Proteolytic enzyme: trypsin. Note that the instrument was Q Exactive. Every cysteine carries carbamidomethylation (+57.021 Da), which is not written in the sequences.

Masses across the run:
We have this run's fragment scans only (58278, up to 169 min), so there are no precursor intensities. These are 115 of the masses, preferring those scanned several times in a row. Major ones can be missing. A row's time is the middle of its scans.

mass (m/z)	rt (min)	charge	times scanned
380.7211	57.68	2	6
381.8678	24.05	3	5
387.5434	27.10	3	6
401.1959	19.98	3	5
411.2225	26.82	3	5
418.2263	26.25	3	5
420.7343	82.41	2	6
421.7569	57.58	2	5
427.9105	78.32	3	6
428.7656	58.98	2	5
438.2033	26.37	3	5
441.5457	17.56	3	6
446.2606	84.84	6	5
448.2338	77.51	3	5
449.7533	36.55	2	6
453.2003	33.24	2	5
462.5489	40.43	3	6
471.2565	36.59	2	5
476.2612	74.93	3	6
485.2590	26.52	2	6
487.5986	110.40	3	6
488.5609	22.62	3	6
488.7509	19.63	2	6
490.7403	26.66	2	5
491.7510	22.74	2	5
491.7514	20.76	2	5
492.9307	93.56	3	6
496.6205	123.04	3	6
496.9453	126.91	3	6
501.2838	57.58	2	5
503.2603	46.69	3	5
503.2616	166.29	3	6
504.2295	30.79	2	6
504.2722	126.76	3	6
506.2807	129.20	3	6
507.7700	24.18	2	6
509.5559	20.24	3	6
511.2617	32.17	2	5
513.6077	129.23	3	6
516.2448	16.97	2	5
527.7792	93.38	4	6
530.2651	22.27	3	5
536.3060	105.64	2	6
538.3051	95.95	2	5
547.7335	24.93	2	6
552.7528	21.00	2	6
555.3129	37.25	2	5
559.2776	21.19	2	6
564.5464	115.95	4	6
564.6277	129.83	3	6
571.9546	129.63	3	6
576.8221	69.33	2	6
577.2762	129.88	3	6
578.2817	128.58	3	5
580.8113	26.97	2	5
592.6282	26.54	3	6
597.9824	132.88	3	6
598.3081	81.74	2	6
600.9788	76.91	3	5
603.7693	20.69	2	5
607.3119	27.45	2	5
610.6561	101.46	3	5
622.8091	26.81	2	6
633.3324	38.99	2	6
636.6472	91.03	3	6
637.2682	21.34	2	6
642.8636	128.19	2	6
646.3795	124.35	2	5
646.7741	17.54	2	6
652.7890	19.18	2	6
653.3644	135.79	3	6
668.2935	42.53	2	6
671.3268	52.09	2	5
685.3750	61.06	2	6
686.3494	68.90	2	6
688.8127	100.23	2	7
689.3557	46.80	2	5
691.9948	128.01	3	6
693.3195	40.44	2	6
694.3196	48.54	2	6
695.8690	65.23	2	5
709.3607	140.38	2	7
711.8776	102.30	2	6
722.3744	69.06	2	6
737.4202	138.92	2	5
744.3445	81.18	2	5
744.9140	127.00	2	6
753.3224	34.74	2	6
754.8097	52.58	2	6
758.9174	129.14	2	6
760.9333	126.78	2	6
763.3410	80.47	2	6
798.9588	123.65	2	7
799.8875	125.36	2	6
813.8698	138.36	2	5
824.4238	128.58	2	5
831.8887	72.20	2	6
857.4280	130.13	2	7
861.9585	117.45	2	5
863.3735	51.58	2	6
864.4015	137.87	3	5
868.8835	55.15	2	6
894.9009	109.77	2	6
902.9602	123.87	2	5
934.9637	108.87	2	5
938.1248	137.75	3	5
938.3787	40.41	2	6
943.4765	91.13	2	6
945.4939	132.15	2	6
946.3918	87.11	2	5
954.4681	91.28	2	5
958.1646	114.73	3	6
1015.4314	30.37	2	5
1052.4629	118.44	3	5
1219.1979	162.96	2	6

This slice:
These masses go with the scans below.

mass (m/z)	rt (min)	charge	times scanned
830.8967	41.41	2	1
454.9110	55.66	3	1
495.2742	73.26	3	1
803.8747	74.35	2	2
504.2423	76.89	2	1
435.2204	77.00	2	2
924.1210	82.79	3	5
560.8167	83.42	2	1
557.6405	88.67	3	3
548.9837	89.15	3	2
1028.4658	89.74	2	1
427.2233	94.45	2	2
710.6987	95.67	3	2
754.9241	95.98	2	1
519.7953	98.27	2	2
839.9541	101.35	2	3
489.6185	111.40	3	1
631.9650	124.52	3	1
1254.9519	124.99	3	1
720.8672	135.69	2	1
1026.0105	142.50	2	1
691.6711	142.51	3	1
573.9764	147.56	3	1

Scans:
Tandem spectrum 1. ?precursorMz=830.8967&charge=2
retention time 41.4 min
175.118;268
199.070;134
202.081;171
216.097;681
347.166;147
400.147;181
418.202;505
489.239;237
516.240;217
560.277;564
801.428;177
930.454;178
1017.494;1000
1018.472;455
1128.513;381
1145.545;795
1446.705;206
Interpretation: SQSNVQSEQLAAAGDR
Confidence: 0.99
Alternative assignments: n/a
Fragment assignments: 1017.494 -> y10, 1145.545 -> y11, 216.097 -> b2, 560.277 -> y6, 418.202 -> y4, 1128.513 -> y11-NH3, 175.118 -> y1, 489.239 -> y5, 516.240 -> b5, 400.147 -> b4-NH3, 930.454 -> y9, 202.081 -> int. SN, 347.166 -> y3, 199.070 -> b2-NH3

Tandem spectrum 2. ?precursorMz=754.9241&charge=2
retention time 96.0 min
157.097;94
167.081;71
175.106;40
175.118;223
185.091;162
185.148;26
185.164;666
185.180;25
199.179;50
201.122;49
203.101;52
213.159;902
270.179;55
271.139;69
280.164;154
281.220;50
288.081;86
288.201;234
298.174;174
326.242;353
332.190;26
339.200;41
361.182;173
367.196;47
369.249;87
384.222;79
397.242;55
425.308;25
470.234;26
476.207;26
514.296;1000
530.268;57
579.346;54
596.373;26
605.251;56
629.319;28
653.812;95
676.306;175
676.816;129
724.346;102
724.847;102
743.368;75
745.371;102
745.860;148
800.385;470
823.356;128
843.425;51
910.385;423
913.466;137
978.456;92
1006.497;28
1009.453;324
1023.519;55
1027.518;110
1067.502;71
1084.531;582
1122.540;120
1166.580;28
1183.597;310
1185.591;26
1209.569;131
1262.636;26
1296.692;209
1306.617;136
Interpretation: VIIVGNLGNDPEIR
Confidence: 0.99
Alternative assignments: n/a
Fragment assignments: 514.296 -> y4, 213.159 -> b2, 185.164 -> a2, 1084.531 -> y10, 800.385 -> y7, 326.242 -> b3, 1183.597 -> y11, 288.201 -> y2, 175.118 -> y1, 1296.692 -> y12, 913.466 -> y8, 1027.518 -> y9, 157.097 -> int. VG, 384.222 -> int. IVGN, 743.368 -> y6, 1067.502 -> y10-NH3, 271.139 -> int. VGN, 270.179 -> int. IVG, 579.346 -> b6-NH3, 629.319 -> y5, 1166.580 -> y11-NH3, 596.373 -> b6, 425.308 -> b4

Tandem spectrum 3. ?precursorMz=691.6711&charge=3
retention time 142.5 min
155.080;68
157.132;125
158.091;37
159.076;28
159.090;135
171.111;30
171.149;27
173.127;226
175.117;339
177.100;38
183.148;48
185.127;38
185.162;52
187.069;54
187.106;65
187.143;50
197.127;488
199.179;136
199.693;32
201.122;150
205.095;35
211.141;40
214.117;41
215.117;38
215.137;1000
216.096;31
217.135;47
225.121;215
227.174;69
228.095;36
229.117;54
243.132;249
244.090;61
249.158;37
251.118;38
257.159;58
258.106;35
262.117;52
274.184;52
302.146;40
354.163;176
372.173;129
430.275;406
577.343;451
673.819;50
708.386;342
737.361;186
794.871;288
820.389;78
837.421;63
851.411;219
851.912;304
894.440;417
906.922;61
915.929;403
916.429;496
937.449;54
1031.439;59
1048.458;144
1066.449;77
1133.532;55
Interpretation: EIELDQASGTLGEMFGVVR, carrying a sodium ion in place of a proton (+21.982 Da) at an undetermined site
Confidence: 0.90
Alternative assignments: n/a
Fragment assignments: 215.137 -> a2, 916.429 -> y17^2+ isotope, 577.343 -> y5, 894.440 -> y8, 430.275 -> y4, 915.929 -> y17^2+, 708.386 -> y6, 175.117 -> y1, 851.912 -> y16^2+ isotope, 794.871 -> y15^2+, 243.132 -> b2, 851.411 -> y16^2+, 225.121 -> b2-H2O, 354.163 -> b3-H2O, 1048.458 -> b10-H2O, 372.173 -> b3, 820.389 -> y7-NH3, 1066.449 -> b10, 837.421 -> y7, 906.922 -> y17-H2O^2+, 257.159 -> y2-NH3, 187.069 -> int. GE, 274.184 -> y2, 177.100 -> int. FG-CO, 158.091 -> y1-NH3, 205.095 -> int. FG, 216.096 -> int. ASG, 171.111 -> int. LG, 159.076 -> int. AS

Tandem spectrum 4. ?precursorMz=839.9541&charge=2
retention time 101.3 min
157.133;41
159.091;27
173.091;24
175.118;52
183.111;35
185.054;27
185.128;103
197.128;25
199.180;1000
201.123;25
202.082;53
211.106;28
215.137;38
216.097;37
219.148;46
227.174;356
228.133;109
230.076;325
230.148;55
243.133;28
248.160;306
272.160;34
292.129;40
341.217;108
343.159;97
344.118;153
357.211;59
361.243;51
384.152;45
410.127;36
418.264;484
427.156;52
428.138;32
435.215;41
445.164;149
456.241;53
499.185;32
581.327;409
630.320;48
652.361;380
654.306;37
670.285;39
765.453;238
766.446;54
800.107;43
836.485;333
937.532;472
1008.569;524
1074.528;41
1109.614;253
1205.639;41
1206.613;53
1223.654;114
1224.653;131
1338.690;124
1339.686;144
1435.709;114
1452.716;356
Interpretation: LINDNTATALAYGITK
Confidence: 0.99
Alternative assignments: n/a
Fragment assignments: 199.180 -> a2, 1008.569 -> y10, 418.264 -> y4, 937.532 -> y9, 581.327 -> y5, 652.361 -> y6, 1452.716 -> y14, 227.174 -> b2, 836.485 -> y8, 230.076 -> int. ND, 248.160 -> y2, 1109.614 -> y11, 765.453 -> y7, 344.118 -> int. NDN, 445.164 -> int. NDNT, 1339.686 -> y13 isotope, 1224.653 -> y12 isotope, 1338.690 -> y13, 1435.709 -> y14-NH3, 1223.654 -> y12, 228.133 -> int. IN, 341.217 -> b3, 185.128 -> int. AL, 343.159 -> int. IND, 357.211 -> int. ATAL, 230.148 -> y2-H2O, 456.241 -> b4, 202.082 -> int. ND-CO, 361.243 -> y3, 1205.639 -> y12-H2O, 157.133 -> int. AL-CO, 292.129 -> int. AYG, 215.137 -> int. IT, 654.306 -> b6-NH3, 216.097 -> int. NT, 272.160 -> int. GIT, 197.128 -> int. IT-H2O, 173.091 -> int. TA

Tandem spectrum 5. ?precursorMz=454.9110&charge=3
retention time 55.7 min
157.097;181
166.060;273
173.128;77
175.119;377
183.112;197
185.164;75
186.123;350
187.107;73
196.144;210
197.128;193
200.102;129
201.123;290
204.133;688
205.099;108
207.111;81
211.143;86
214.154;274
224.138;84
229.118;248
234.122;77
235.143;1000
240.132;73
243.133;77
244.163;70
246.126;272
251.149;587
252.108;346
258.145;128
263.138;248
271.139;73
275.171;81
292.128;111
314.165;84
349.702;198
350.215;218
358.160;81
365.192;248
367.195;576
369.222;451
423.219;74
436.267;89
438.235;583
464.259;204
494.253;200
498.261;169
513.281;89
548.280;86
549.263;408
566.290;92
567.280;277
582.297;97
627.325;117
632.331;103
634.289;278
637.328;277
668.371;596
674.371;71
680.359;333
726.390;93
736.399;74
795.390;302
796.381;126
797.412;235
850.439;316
Interpretation: YVIHNVAQAYGK
Confidence: 0.99
Alternative assignments: n/a
Fragment assignments: 235.143 -> a2, 204.133 -> y2, 438.235 -> y4, 367.195 -> y3, 549.263 -> y5-NH3, 186.123 -> y2-H2O, 850.439 -> y8, 637.328 -> y6, 365.192 -> int. IHN, 263.138 -> b2, 350.215 -> int. VIH, 464.259 -> int. VIHN, 494.253 -> y9^2+, 627.325 -> b5, 292.128 -> int. AYG, 726.390 -> b6, 566.290 -> y5, 513.281 -> b4, 314.165 -> b5^2+, 736.399 -> y7, 187.107 -> y2-NH3, 271.139 -> int. AQA

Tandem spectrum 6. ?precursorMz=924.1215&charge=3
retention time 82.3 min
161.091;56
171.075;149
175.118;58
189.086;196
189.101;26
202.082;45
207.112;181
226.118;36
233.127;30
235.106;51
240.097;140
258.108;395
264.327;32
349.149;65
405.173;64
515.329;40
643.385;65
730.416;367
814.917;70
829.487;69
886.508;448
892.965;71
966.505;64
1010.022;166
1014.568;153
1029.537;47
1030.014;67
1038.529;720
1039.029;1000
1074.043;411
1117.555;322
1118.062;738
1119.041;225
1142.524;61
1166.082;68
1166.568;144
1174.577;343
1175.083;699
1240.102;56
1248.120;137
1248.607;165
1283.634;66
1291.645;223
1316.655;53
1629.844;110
Interpretation: STSFNSAGSFRPQSGSSAQGVSQINLR
Confidence: 0.99
Alternative assignments: n/a
Fragment assignments: 1039.029 -> y20^2+ isotope, 1118.062 -> y22^2+ isotope, 1038.529 -> y20^2+, 1175.083 -> y23^2+ isotope, 886.508 -> y8, 1074.043 -> y21^2+, 258.108 -> b3-H2O, 730.416 -> y6, 1174.577 -> y23^2+, 1117.555 -> y22^2+, 1291.645 -> y25^2+, 189.086 -> b2, 207.112 -> int. SF-CO, 1010.022 -> y19^2+, 1014.568 -> y9, 171.075 -> b2-H2O, 1248.120 -> y24^2+, 892.965 -> y17^2+, 814.917 -> y16^2+, 829.487 -> y7, 1166.082 -> y23-NH3^2+, 1030.014 -> y20-NH3^2+, 643.385 -> y5, 349.149 -> int. SFN, 405.173 -> b4-H2O, 966.505 -> y18^2+, 1142.524 -> b11, 175.118 -> y1, 161.091 -> a2, 235.106 -> int. SF, 1029.537 -> y20-H2O^2+, 202.082 -> int. NS, 515.329 -> y4, 226.118 -> int. PQ

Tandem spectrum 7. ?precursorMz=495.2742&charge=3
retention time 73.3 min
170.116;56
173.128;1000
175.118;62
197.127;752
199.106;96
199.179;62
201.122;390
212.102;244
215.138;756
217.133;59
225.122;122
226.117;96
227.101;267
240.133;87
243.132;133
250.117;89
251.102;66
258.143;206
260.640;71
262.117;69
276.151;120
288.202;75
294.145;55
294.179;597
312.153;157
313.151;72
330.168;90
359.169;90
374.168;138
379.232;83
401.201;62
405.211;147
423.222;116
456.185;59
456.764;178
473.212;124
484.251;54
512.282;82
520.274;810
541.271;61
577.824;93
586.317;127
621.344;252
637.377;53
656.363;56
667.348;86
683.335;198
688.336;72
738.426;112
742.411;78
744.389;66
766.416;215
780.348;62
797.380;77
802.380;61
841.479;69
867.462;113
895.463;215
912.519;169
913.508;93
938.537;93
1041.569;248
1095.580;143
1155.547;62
Interpretation: EISLEAVRPNVEK
Confidence: 0.99
Alternative assignments: n/a
Fragment assignments: 215.138 -> a2, 621.344 -> y11^2+, 1041.569 -> y9, 258.143 -> y2-H2O, 456.764 -> y8^2+, 912.519 -> y8, 312.153 -> b3-H2O, 243.132 -> b2, 586.317 -> y5, 225.122 -> b2-H2O, 276.151 -> y2, 577.824 -> y10^2+, 330.168 -> b3, 512.282 -> y9-H2O^2+, 742.411 -> b7, 841.479 -> y7, 401.201 -> int. SLEA

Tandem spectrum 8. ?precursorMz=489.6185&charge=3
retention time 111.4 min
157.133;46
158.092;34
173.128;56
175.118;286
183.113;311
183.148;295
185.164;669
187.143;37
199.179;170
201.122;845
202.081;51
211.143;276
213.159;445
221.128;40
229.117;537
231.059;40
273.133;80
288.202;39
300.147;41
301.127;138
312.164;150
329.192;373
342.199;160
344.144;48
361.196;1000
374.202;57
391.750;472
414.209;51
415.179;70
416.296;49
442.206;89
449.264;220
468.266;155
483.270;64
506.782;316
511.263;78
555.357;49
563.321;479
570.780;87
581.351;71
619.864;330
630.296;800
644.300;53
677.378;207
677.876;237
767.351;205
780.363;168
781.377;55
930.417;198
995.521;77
Interpretation: IDLIDDALLRPGR
Confidence: 0.45
Alternative assignments: LDILDDALIRPGR, 0.45
Mass alone cannot separate the I and L versions.
Fragment assignments (first sequence): 201.122 -> a2, 229.117 -> b2, 563.321 -> y10^2+, 391.750 -> y7^2+, 329.192 -> y3, 619.864 -> y11^2+, 506.782 -> y9^2+, 175.118 -> y1, 677.876 -> y12^2+ isotope, 449.264 -> y8^2+, 677.378 -> y12^2+, 342.199 -> b3, 468.266 -> y4-NH3, 312.164 -> y3-NH3, 995.521 -> y9-NH3, 581.351 -> y5-NH3, 415.179 -> int. IDDA, 344.144 -> int. IDD, 231.059 -> int. DD, 158.092 -> y1-NH3

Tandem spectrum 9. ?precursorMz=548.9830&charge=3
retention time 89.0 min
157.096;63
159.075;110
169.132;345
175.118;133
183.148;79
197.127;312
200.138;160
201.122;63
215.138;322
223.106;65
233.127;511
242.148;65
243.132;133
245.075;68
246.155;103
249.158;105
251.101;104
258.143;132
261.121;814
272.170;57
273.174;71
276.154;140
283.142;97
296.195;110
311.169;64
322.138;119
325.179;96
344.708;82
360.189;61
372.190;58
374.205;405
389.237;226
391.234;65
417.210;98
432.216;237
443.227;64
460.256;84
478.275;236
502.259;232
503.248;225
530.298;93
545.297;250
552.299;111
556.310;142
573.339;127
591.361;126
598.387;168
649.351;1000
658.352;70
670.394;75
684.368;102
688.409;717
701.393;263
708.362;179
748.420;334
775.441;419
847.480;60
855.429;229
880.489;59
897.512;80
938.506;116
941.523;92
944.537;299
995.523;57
Interpretation: AKPYIQPVVPYIEK
Confidence: 0.99
Alternative assignments: n/a
Fragment assignments: 649.351 -> y5, 374.205 -> int. PYI, 748.420 -> y6, 944.537 -> y8, 701.393 -> b6, 502.259 -> int. PYIQ, 389.237 -> y3, 503.248 -> int. PYIE, 200.138 -> b2, 556.310 -> b5-NH3, 276.154 -> y2, 258.143 -> y2-H2O, 573.339 -> b5, 552.299 -> y4, 296.195 -> int. PVV, 684.368 -> b6-NH3, 325.179 -> y5^2+, 460.256 -> b4, 897.512 -> b8, 443.227 -> b4-NH3, 360.189 -> int. VPY, 847.480 -> y7, 880.489 -> b8-NH3

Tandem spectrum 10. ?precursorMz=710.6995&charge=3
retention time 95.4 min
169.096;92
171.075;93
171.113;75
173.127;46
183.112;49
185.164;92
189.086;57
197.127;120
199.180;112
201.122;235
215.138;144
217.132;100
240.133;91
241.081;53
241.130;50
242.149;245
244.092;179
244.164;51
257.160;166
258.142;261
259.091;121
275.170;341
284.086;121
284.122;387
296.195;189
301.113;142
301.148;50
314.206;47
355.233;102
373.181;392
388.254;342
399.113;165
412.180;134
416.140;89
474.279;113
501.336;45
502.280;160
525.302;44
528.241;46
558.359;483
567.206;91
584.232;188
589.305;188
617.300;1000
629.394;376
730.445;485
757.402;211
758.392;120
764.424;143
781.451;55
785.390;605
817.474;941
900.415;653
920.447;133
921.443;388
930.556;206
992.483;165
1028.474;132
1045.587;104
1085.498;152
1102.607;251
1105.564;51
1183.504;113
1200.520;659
Interpretation: DTRPFPADQGDLSTAGLLQK
Confidence: 0.99
Alternative assignments: n/a
Fragment assignments: 617.300 -> b5, 817.474 -> y8, 1200.520 -> b11, 900.415 -> b8, 785.390 -> b7, 730.445 -> y7, 558.359 -> y5, 373.181 -> b3, 284.122 -> int. PAD, 629.394 -> y6, 388.254 -> y3, 275.170 -> y2, 258.142 -> y2-NH3, 1102.607 -> y11, 242.149 -> int. LQ, 201.122 -> int. LS, 930.556 -> y9, 584.232 -> int. PADQGD, 589.305 -> a5, 244.092 -> int. DQ, 257.160 -> y2-H2O, 992.483 -> b19^2+, 1085.498 -> b10, 301.113 -> int. DQG, 412.180 -> int. PADQ, 1028.474 -> b9, 1183.504 -> b11-NH3, 1045.587 -> y10, 355.233 -> int. LLQ, 169.096 -> int. PA, 416.140 -> int. DQGD, 171.113 -> int. GL, 189.086 -> a2, 183.112 -> int. LS-H2O, 528.241 -> int. PFPAD, 173.127 -> int. LS-CO, 501.336 -> y4

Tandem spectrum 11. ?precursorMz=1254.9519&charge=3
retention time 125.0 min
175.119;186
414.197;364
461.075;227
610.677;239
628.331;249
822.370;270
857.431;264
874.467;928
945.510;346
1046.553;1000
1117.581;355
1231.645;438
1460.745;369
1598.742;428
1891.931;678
Interpretation: NIADITQTLTINSGAENNPDAFTQNATAGTSNINLR at M+2
Confidence: 0.75
Alternative assignments: n/a
Fragment assignments: 1046.553 -> y10, 874.467 -> y8, 1231.645 -> y12, 1460.745 -> y14, 414.197 -> b4, 1117.581 -> y11, 945.510 -> y9, 857.431 -> b8, 628.331 -> b6, 175.119 -> y1

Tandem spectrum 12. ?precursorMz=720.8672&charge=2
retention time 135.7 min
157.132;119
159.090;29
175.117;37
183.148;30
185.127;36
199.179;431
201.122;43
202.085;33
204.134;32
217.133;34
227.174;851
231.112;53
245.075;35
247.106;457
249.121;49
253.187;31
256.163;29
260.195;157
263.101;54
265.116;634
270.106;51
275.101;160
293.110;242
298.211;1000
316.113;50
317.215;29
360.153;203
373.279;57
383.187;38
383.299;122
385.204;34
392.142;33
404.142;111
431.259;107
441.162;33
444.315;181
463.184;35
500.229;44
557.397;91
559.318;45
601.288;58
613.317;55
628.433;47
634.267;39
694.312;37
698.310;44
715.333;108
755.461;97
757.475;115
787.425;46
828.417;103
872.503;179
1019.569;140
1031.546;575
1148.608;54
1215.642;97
Interpretation: EYEFDEAIALLK
Confidence: 0.99
Alternative assignments: n/a
Fragment assignments: 298.211 -> int. IAL, 265.116 -> a2, 293.110 -> b2, 444.315 -> y4, 872.503 -> y8, 275.101 -> b2-H2O, 260.195 -> y2, 1019.569 -> y9, 757.475 -> y7, 404.142 -> b3-H2O, 557.397 -> y5, 373.279 -> y3, 1148.608 -> y10, 316.113 -> int. DEA, 628.433 -> y6, 385.204 -> int. EAIA, 392.142 -> int. EFD, 256.163 -> int. AIA

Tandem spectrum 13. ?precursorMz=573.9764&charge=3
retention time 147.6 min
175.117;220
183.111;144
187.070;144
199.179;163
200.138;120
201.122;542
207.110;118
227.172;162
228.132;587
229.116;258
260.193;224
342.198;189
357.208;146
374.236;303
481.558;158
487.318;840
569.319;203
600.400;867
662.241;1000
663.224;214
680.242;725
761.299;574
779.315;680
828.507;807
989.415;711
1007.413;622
Interpretation: EGVQEDVIDILLNLK with a sodium ion in place of a proton (+21.982 Da) (unlocalised)
Confidence: 0.90
Alternative assignments: n/a
Fragment assignments: 662.241 -> b6-H2O, 600.400 -> y5, 487.318 -> y4, 828.507 -> y7, 680.242 -> b6, 989.415 -> b9-H2O, 779.315 -> b7, 1007.413 -> b9, 228.132 -> int. VQ, 761.299 -> b7-H2O, 201.122 -> int. ID-CO, 374.236 -> y3, 229.116 -> int. ID, 260.193 -> y2, 663.224 -> b6-NH3, 342.198 -> int. IDI, 199.179 -> int. IL-CO, 227.172 -> int. IL, 357.208 -> y3-NH3, 187.070 -> b2, 200.138 -> int. VQ-CO

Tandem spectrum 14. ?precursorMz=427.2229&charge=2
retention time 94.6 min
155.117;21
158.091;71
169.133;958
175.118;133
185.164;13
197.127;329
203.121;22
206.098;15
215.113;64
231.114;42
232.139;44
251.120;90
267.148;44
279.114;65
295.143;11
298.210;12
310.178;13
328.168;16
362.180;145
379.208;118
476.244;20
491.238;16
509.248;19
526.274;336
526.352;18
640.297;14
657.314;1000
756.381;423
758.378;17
Interpretation: PVMFFGR
Confidence: 0.99
Alternative assignments: n/a
Fragment assignments: 657.314 -> y5, 169.133 -> a2, 756.381 -> y6, 526.274 -> y4, 197.127 -> b2, 362.180 -> y3-NH3, 175.118 -> y1, 379.208 -> y3, 251.120 -> int. MF-CO, 158.091 -> y1-NH3, 279.114 -> int. MF, 215.113 -> y2-NH3, 267.148 -> int. FF-CO, 232.139 -> y2, 231.114 -> int. VM, 203.121 -> int. VM-CO, 509.248 -> y4-NH3, 328.168 -> b3, 295.143 -> int. FF

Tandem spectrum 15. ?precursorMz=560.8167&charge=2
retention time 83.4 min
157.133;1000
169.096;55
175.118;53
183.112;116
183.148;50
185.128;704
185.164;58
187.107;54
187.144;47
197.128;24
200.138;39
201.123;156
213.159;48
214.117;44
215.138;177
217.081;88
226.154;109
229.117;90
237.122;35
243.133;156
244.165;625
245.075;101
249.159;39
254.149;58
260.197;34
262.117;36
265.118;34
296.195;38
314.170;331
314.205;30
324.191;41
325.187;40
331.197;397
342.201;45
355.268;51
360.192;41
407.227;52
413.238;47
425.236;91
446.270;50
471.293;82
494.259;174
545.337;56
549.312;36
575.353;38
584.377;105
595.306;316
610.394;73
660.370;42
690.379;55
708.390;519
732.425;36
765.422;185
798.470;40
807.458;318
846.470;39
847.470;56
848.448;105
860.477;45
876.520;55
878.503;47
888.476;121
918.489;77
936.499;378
Interpretation: ALEVLTYSPK
Confidence: 0.99
Alternative assignments: n/a
Fragment assignments: 157.133 -> a2, 185.128 -> b2, 244.165 -> y2, 708.390 -> y6, 331.197 -> y3, 936.499 -> y8, 314.170 -> b3, 807.458 -> y7, 595.306 -> y5, 215.138 -> int. LT, 494.259 -> y4, 243.133 -> int. LE, 201.123 -> int. EV-CO, 226.154 -> y2-H2O, 229.117 -> int. EV, 918.489 -> y8-H2O, 185.164 -> int. VL-CO, 690.379 -> y6-H2O, 213.159 -> int. VL, 413.238 -> b4, 187.144 -> int. LT-CO, 342.201 -> int. LEV, 324.191 -> int. LEV-H2O, 296.195 -> int. VLT-H2O, 237.122 -> int. TY-CO, 265.118 -> int. TY, 314.205 -> int. VLT, 197.128 -> int. LT-H2O

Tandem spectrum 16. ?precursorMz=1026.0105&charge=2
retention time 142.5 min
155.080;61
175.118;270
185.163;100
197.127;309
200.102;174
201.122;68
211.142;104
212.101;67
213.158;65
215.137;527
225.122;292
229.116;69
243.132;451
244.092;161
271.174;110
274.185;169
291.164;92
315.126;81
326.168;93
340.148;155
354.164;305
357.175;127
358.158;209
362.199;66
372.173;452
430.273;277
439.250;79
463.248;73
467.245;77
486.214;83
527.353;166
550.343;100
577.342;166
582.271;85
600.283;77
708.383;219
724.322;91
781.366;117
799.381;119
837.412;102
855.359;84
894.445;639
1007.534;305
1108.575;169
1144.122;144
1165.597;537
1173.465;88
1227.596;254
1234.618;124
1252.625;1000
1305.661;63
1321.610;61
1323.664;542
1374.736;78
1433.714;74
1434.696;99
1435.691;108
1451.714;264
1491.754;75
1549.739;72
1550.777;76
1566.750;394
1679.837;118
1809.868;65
Compared with scan 3, the neutral mass is about 21.99 Da lighter. Recurring here: that scan's b2, b3, y1, y2, y4, y5, y6 and y8.
Interpretation: EIELDQASGTLGEMFGVVR
Confidence: 0.99
Alternative assignments: n/a
Fragment assignments: 1252.625 -> y12, 894.445 -> y8, 1323.664 -> y13, 1165.597 -> y11, 215.137 -> a2, 372.173 -> b3, 243.132 -> b2, 1566.750 -> y15, 1007.534 -> y9, 354.164 -> b3-H2O, 225.122 -> b2-H2O, 430.273 -> y4, 175.118 -> y1, 1451.714 -> y14, 708.383 -> y6, 358.158 -> int. ELD, 200.102 -> int. QA, 274.185 -> y2, 1108.575 -> y10, 577.342 -> y5, 244.092 -> int. DQ, 340.148 -> int. ELD-H2O, 357.175 -> int. LDQ, 1234.618 -> y12-H2O, 799.381 -> b7, 1679.837 -> y16, 781.366 -> b7-H2O, 1435.691 -> y14-NH3 isotope, 1434.696 -> y14-NH3, 582.271 -> b5-H2O, 486.214 -> int. ELDQ, 315.126 -> int. DQA, 467.245 -> b4-H2O, 600.283 -> b5, 1433.714 -> y14-H2O, 229.116 -> int. LD, 201.122 -> int. LD-CO, 1305.661 -> y13-H2O

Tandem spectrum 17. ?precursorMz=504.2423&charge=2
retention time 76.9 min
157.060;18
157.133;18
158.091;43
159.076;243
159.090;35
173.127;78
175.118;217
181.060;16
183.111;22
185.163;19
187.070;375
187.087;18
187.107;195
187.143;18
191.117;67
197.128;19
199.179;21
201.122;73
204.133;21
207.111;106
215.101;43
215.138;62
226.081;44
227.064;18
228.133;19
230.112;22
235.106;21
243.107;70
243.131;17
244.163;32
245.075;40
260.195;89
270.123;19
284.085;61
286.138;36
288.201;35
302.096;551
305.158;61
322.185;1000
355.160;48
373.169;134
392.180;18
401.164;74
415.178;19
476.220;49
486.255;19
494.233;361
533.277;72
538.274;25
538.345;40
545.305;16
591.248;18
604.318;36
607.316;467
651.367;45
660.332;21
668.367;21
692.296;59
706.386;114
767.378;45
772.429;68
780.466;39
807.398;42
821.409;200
Interpretation: GEDVIGDFR
Confidence: 0.99
Alternative assignments: n/a
Fragment assignments: 322.185 -> y2, 302.096 -> b3, 607.316 -> y5, 187.070 -> b2, 494.233 -> y4, 159.076 -> a2, 175.118 -> y1, 821.409 -> y7, 187.107 -> int. DV-CO, 373.169 -> a4, 706.386 -> y6, 401.164 -> b4, 305.158 -> y2-NH3, 284.085 -> b3-H2O, 476.220 -> y4-H2O, 158.091 -> y1-NH3, 215.101 -> int. DV, 245.075 -> int. ED, 286.138 -> int. IGD, 227.064 -> int. ED-H2O

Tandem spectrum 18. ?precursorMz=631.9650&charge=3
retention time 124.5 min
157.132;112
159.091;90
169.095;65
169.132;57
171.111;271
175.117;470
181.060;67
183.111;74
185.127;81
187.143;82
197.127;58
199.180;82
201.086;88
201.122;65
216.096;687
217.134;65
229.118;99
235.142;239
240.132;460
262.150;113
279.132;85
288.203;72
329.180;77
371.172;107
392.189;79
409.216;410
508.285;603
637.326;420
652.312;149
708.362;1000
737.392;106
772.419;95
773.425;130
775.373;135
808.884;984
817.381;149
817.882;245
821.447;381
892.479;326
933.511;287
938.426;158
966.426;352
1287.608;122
Interpretation: no peptide assigned

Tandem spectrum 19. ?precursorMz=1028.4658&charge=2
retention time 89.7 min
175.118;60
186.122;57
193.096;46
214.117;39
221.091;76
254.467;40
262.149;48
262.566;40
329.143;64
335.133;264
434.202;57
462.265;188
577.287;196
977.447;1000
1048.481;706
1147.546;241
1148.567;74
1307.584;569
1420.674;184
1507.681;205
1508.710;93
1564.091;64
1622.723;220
Interpretation: GYNVDSLCVAPTSDDSLSR
Confidence: 0.99
Alternative assignments: n/a
Fragment assignments: 977.447 -> y9, 1048.481 -> y10, 1307.584 -> y12, 335.133 -> b3, 1147.546 -> y11, 1622.723 -> y15, 577.287 -> y5, 462.265 -> y4, 1420.674 -> y13, 221.091 -> b2, 329.143 -> int. NVD, 175.118 -> y1, 186.122 -> int. NV-CO, 434.202 -> b4, 262.149 -> y2, 193.096 -> a2, 214.117 -> int. NV

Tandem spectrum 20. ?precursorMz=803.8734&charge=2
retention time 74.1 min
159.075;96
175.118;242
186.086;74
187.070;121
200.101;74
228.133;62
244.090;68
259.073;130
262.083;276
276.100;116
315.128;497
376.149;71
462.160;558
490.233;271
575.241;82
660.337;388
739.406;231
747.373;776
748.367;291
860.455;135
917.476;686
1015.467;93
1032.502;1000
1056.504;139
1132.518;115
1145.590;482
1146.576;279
Interpretation: DAQM(+15.99)IDGLSGLSNNR
Confidence: 0.90
Alternative assignments: n/a
Fragment assignments: 1032.502 -> y10, 747.373 -> y7, 917.476 -> y9, 462.160 -> b4, 315.128 -> b3, 1145.590 -> y11, 660.337 -> y6, 490.233 -> y4, 175.118 -> y1, 860.455 -> y8, 187.070 -> b2, 276.100 -> int. QM(+15.99), 159.075 -> a2, 1015.467 -> y10-NH3, 575.241 -> b5, 200.101 -> int. AQ, 376.149 -> int. M(+15.99)ID

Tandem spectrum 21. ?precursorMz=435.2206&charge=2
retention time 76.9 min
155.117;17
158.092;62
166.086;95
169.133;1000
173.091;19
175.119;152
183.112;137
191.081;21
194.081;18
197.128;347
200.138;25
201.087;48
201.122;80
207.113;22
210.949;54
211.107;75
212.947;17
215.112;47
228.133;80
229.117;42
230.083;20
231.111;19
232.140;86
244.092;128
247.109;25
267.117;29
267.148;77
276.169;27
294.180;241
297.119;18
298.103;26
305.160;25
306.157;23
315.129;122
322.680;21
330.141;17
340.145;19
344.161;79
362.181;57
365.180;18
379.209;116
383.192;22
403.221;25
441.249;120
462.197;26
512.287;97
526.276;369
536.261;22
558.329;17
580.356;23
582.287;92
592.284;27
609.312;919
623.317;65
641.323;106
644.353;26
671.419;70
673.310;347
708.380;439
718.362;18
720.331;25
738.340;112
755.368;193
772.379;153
Relative to scan 14, the neutral mass is about 16.00 Da heavier. The peaks in common include scan 14's b2, y1, y2, y3 and y4. Moved by the same mass: scan 14's b3 to 344.161, y5 to 673.310, y6 to 772.379.
Interpretation: PVM(+15.99)FFGR
Confidence: 0.99
Alternative assignments: n/a
Fragment assignments: 169.133 -> a2, 609.312 -> y5-CH4SO, 708.380 -> y6-CH4SO, 526.276 -> y4, 197.128 -> b2, 673.310 -> y5, 772.379 -> y6, 175.119 -> y1, 379.209 -> y3, 232.140 -> y2, 344.161 -> b3, 158.092 -> y1-NH3, 362.181 -> y3-NH3, 215.112 -> y2-NH3, 247.109 -> int. VM(+15.99), 403.221 -> p-CH4SO^2+

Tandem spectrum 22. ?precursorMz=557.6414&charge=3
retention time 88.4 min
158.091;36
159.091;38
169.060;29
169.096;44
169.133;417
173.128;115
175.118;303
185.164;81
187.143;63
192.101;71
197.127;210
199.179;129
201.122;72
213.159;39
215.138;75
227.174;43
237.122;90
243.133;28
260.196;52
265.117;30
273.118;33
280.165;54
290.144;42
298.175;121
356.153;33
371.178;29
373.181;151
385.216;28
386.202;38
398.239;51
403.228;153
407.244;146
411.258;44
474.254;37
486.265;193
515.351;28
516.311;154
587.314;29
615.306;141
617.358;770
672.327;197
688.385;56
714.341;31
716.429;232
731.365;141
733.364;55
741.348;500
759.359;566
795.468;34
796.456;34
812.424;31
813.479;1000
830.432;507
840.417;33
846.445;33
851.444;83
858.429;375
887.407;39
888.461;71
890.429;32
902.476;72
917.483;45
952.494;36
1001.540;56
Interpretation: RTDLEGSVPVTIIDR
Confidence: 0.99
Alternative assignments: n/a
Fragment assignments: 813.479 -> y7, 617.358 -> y5, 759.359 -> b7, 830.432 -> a8, 741.348 -> b7-H2O, 169.133 -> int. VP-CO, 858.429 -> b8, 175.118 -> y1, 716.429 -> y6, 197.127 -> int. VP, 672.327 -> b6, 486.265 -> b4, 516.311 -> y4, 403.228 -> y3, 373.181 -> b3, 407.244 -> y7^2+, 615.306 -> b5, 731.365 -> a7, 199.179 -> int. II-CO, 298.175 -> int. PVT, 173.128 -> int. VT-CO, 215.138 -> int. TI, 201.122 -> int. VT, 187.143 -> int. TI-CO, 280.165 -> int. PVT-H2O, 398.239 -> y7-H2O^2+, 411.258 -> int. PVTI, 227.174 -> int. II, 290.144 -> y2, 386.202 -> y3-NH3, 158.091 -> y1-NH3, 796.456 -> y7-NH3, 795.468 -> y7-H2O, 356.153 -> b3-NH3, 273.118 -> y2-NH3, 840.417 -> b8-H2O, 371.178 -> b7-H2O^2+, 587.314 -> a5, 385.216 -> y3-H2O, 243.133 -> int. LE

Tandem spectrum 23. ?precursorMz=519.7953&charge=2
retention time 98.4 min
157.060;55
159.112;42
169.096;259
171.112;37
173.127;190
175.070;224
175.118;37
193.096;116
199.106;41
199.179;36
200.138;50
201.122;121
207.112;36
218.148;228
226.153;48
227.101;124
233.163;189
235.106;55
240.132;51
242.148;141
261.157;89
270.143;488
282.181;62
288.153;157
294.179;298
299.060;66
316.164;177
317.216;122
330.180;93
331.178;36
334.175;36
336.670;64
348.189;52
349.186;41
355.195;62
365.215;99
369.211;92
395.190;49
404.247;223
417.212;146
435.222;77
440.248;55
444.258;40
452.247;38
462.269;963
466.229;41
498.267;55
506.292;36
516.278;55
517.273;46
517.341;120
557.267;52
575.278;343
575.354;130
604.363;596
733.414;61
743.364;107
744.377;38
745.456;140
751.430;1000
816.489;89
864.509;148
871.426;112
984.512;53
Interpretation: SSIFSLSVAK
Confidence: 0.99
Alternative assignments: n/a
Fragment assignments: 751.430 -> y7, 604.363 -> y6, 270.143 -> b3-H2O, 218.148 -> y2, 175.070 -> b2, 404.247 -> y4, 233.163 -> int. IF-CO, 288.153 -> b3, 864.509 -> y8, 417.212 -> b4-H2O, 317.216 -> y3, 201.122 -> y2-NH3, 330.180 -> int. SIF-H2O, 261.157 -> int. IF, 435.222 -> b4, 733.414 -> y7-H2O, 157.060 -> b2-H2O, 235.106 -> int. FS, 348.189 -> int. SIF, 200.138 -> y2-H2O, 171.112 -> int. VA, 207.112 -> int. FS-CO

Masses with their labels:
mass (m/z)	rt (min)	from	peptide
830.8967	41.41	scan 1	SQSNVQSEQLAAAGDR
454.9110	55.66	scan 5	YVIHNVAQAYGK
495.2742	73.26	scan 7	EISLEAVRPNVEK
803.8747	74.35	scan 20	DAQM(+15.99)IDGLSGLSNNR
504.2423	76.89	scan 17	GEDVIGDFR
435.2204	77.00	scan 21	PVM(+15.99)FFGR
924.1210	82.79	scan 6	STSFNSAGSFRPQSGSSAQGVSQINLR
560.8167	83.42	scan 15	ALEVLTYSPK
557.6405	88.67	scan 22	RTDLEGSVPVTIIDR
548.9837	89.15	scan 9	AKPYIQPVVPYIEK
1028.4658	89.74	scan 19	GYNVDSLCVAPTSDDSLSR
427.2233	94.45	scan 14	PVMFFGR
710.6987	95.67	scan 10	DTRPFPADQGDLSTAGLLQK
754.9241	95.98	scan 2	VIIVGNLGNDPEIR
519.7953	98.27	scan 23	SSIFSLSVAK
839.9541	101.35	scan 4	LINDNTATALAYGITK
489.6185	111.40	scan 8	IDLIDDALLRPGR (I or L uncertain)
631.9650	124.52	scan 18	unknown
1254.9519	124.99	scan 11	NIADITQTLTINSGAENNPDAFTQNATAGTSNINLR at M+2 (uncertain)
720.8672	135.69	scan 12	EYEFDEAIALLK
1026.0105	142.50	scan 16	EIELDQASGTLGEMFGVVR
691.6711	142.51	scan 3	EIELDQASGTLGEMFGVVR plus a sodium ion in place of a proton (+21.982 Da), site not determined
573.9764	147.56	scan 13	EGVQEDVIDILLNLK with a sodium ion in place of a proton (+21.982 Da); the site is not settled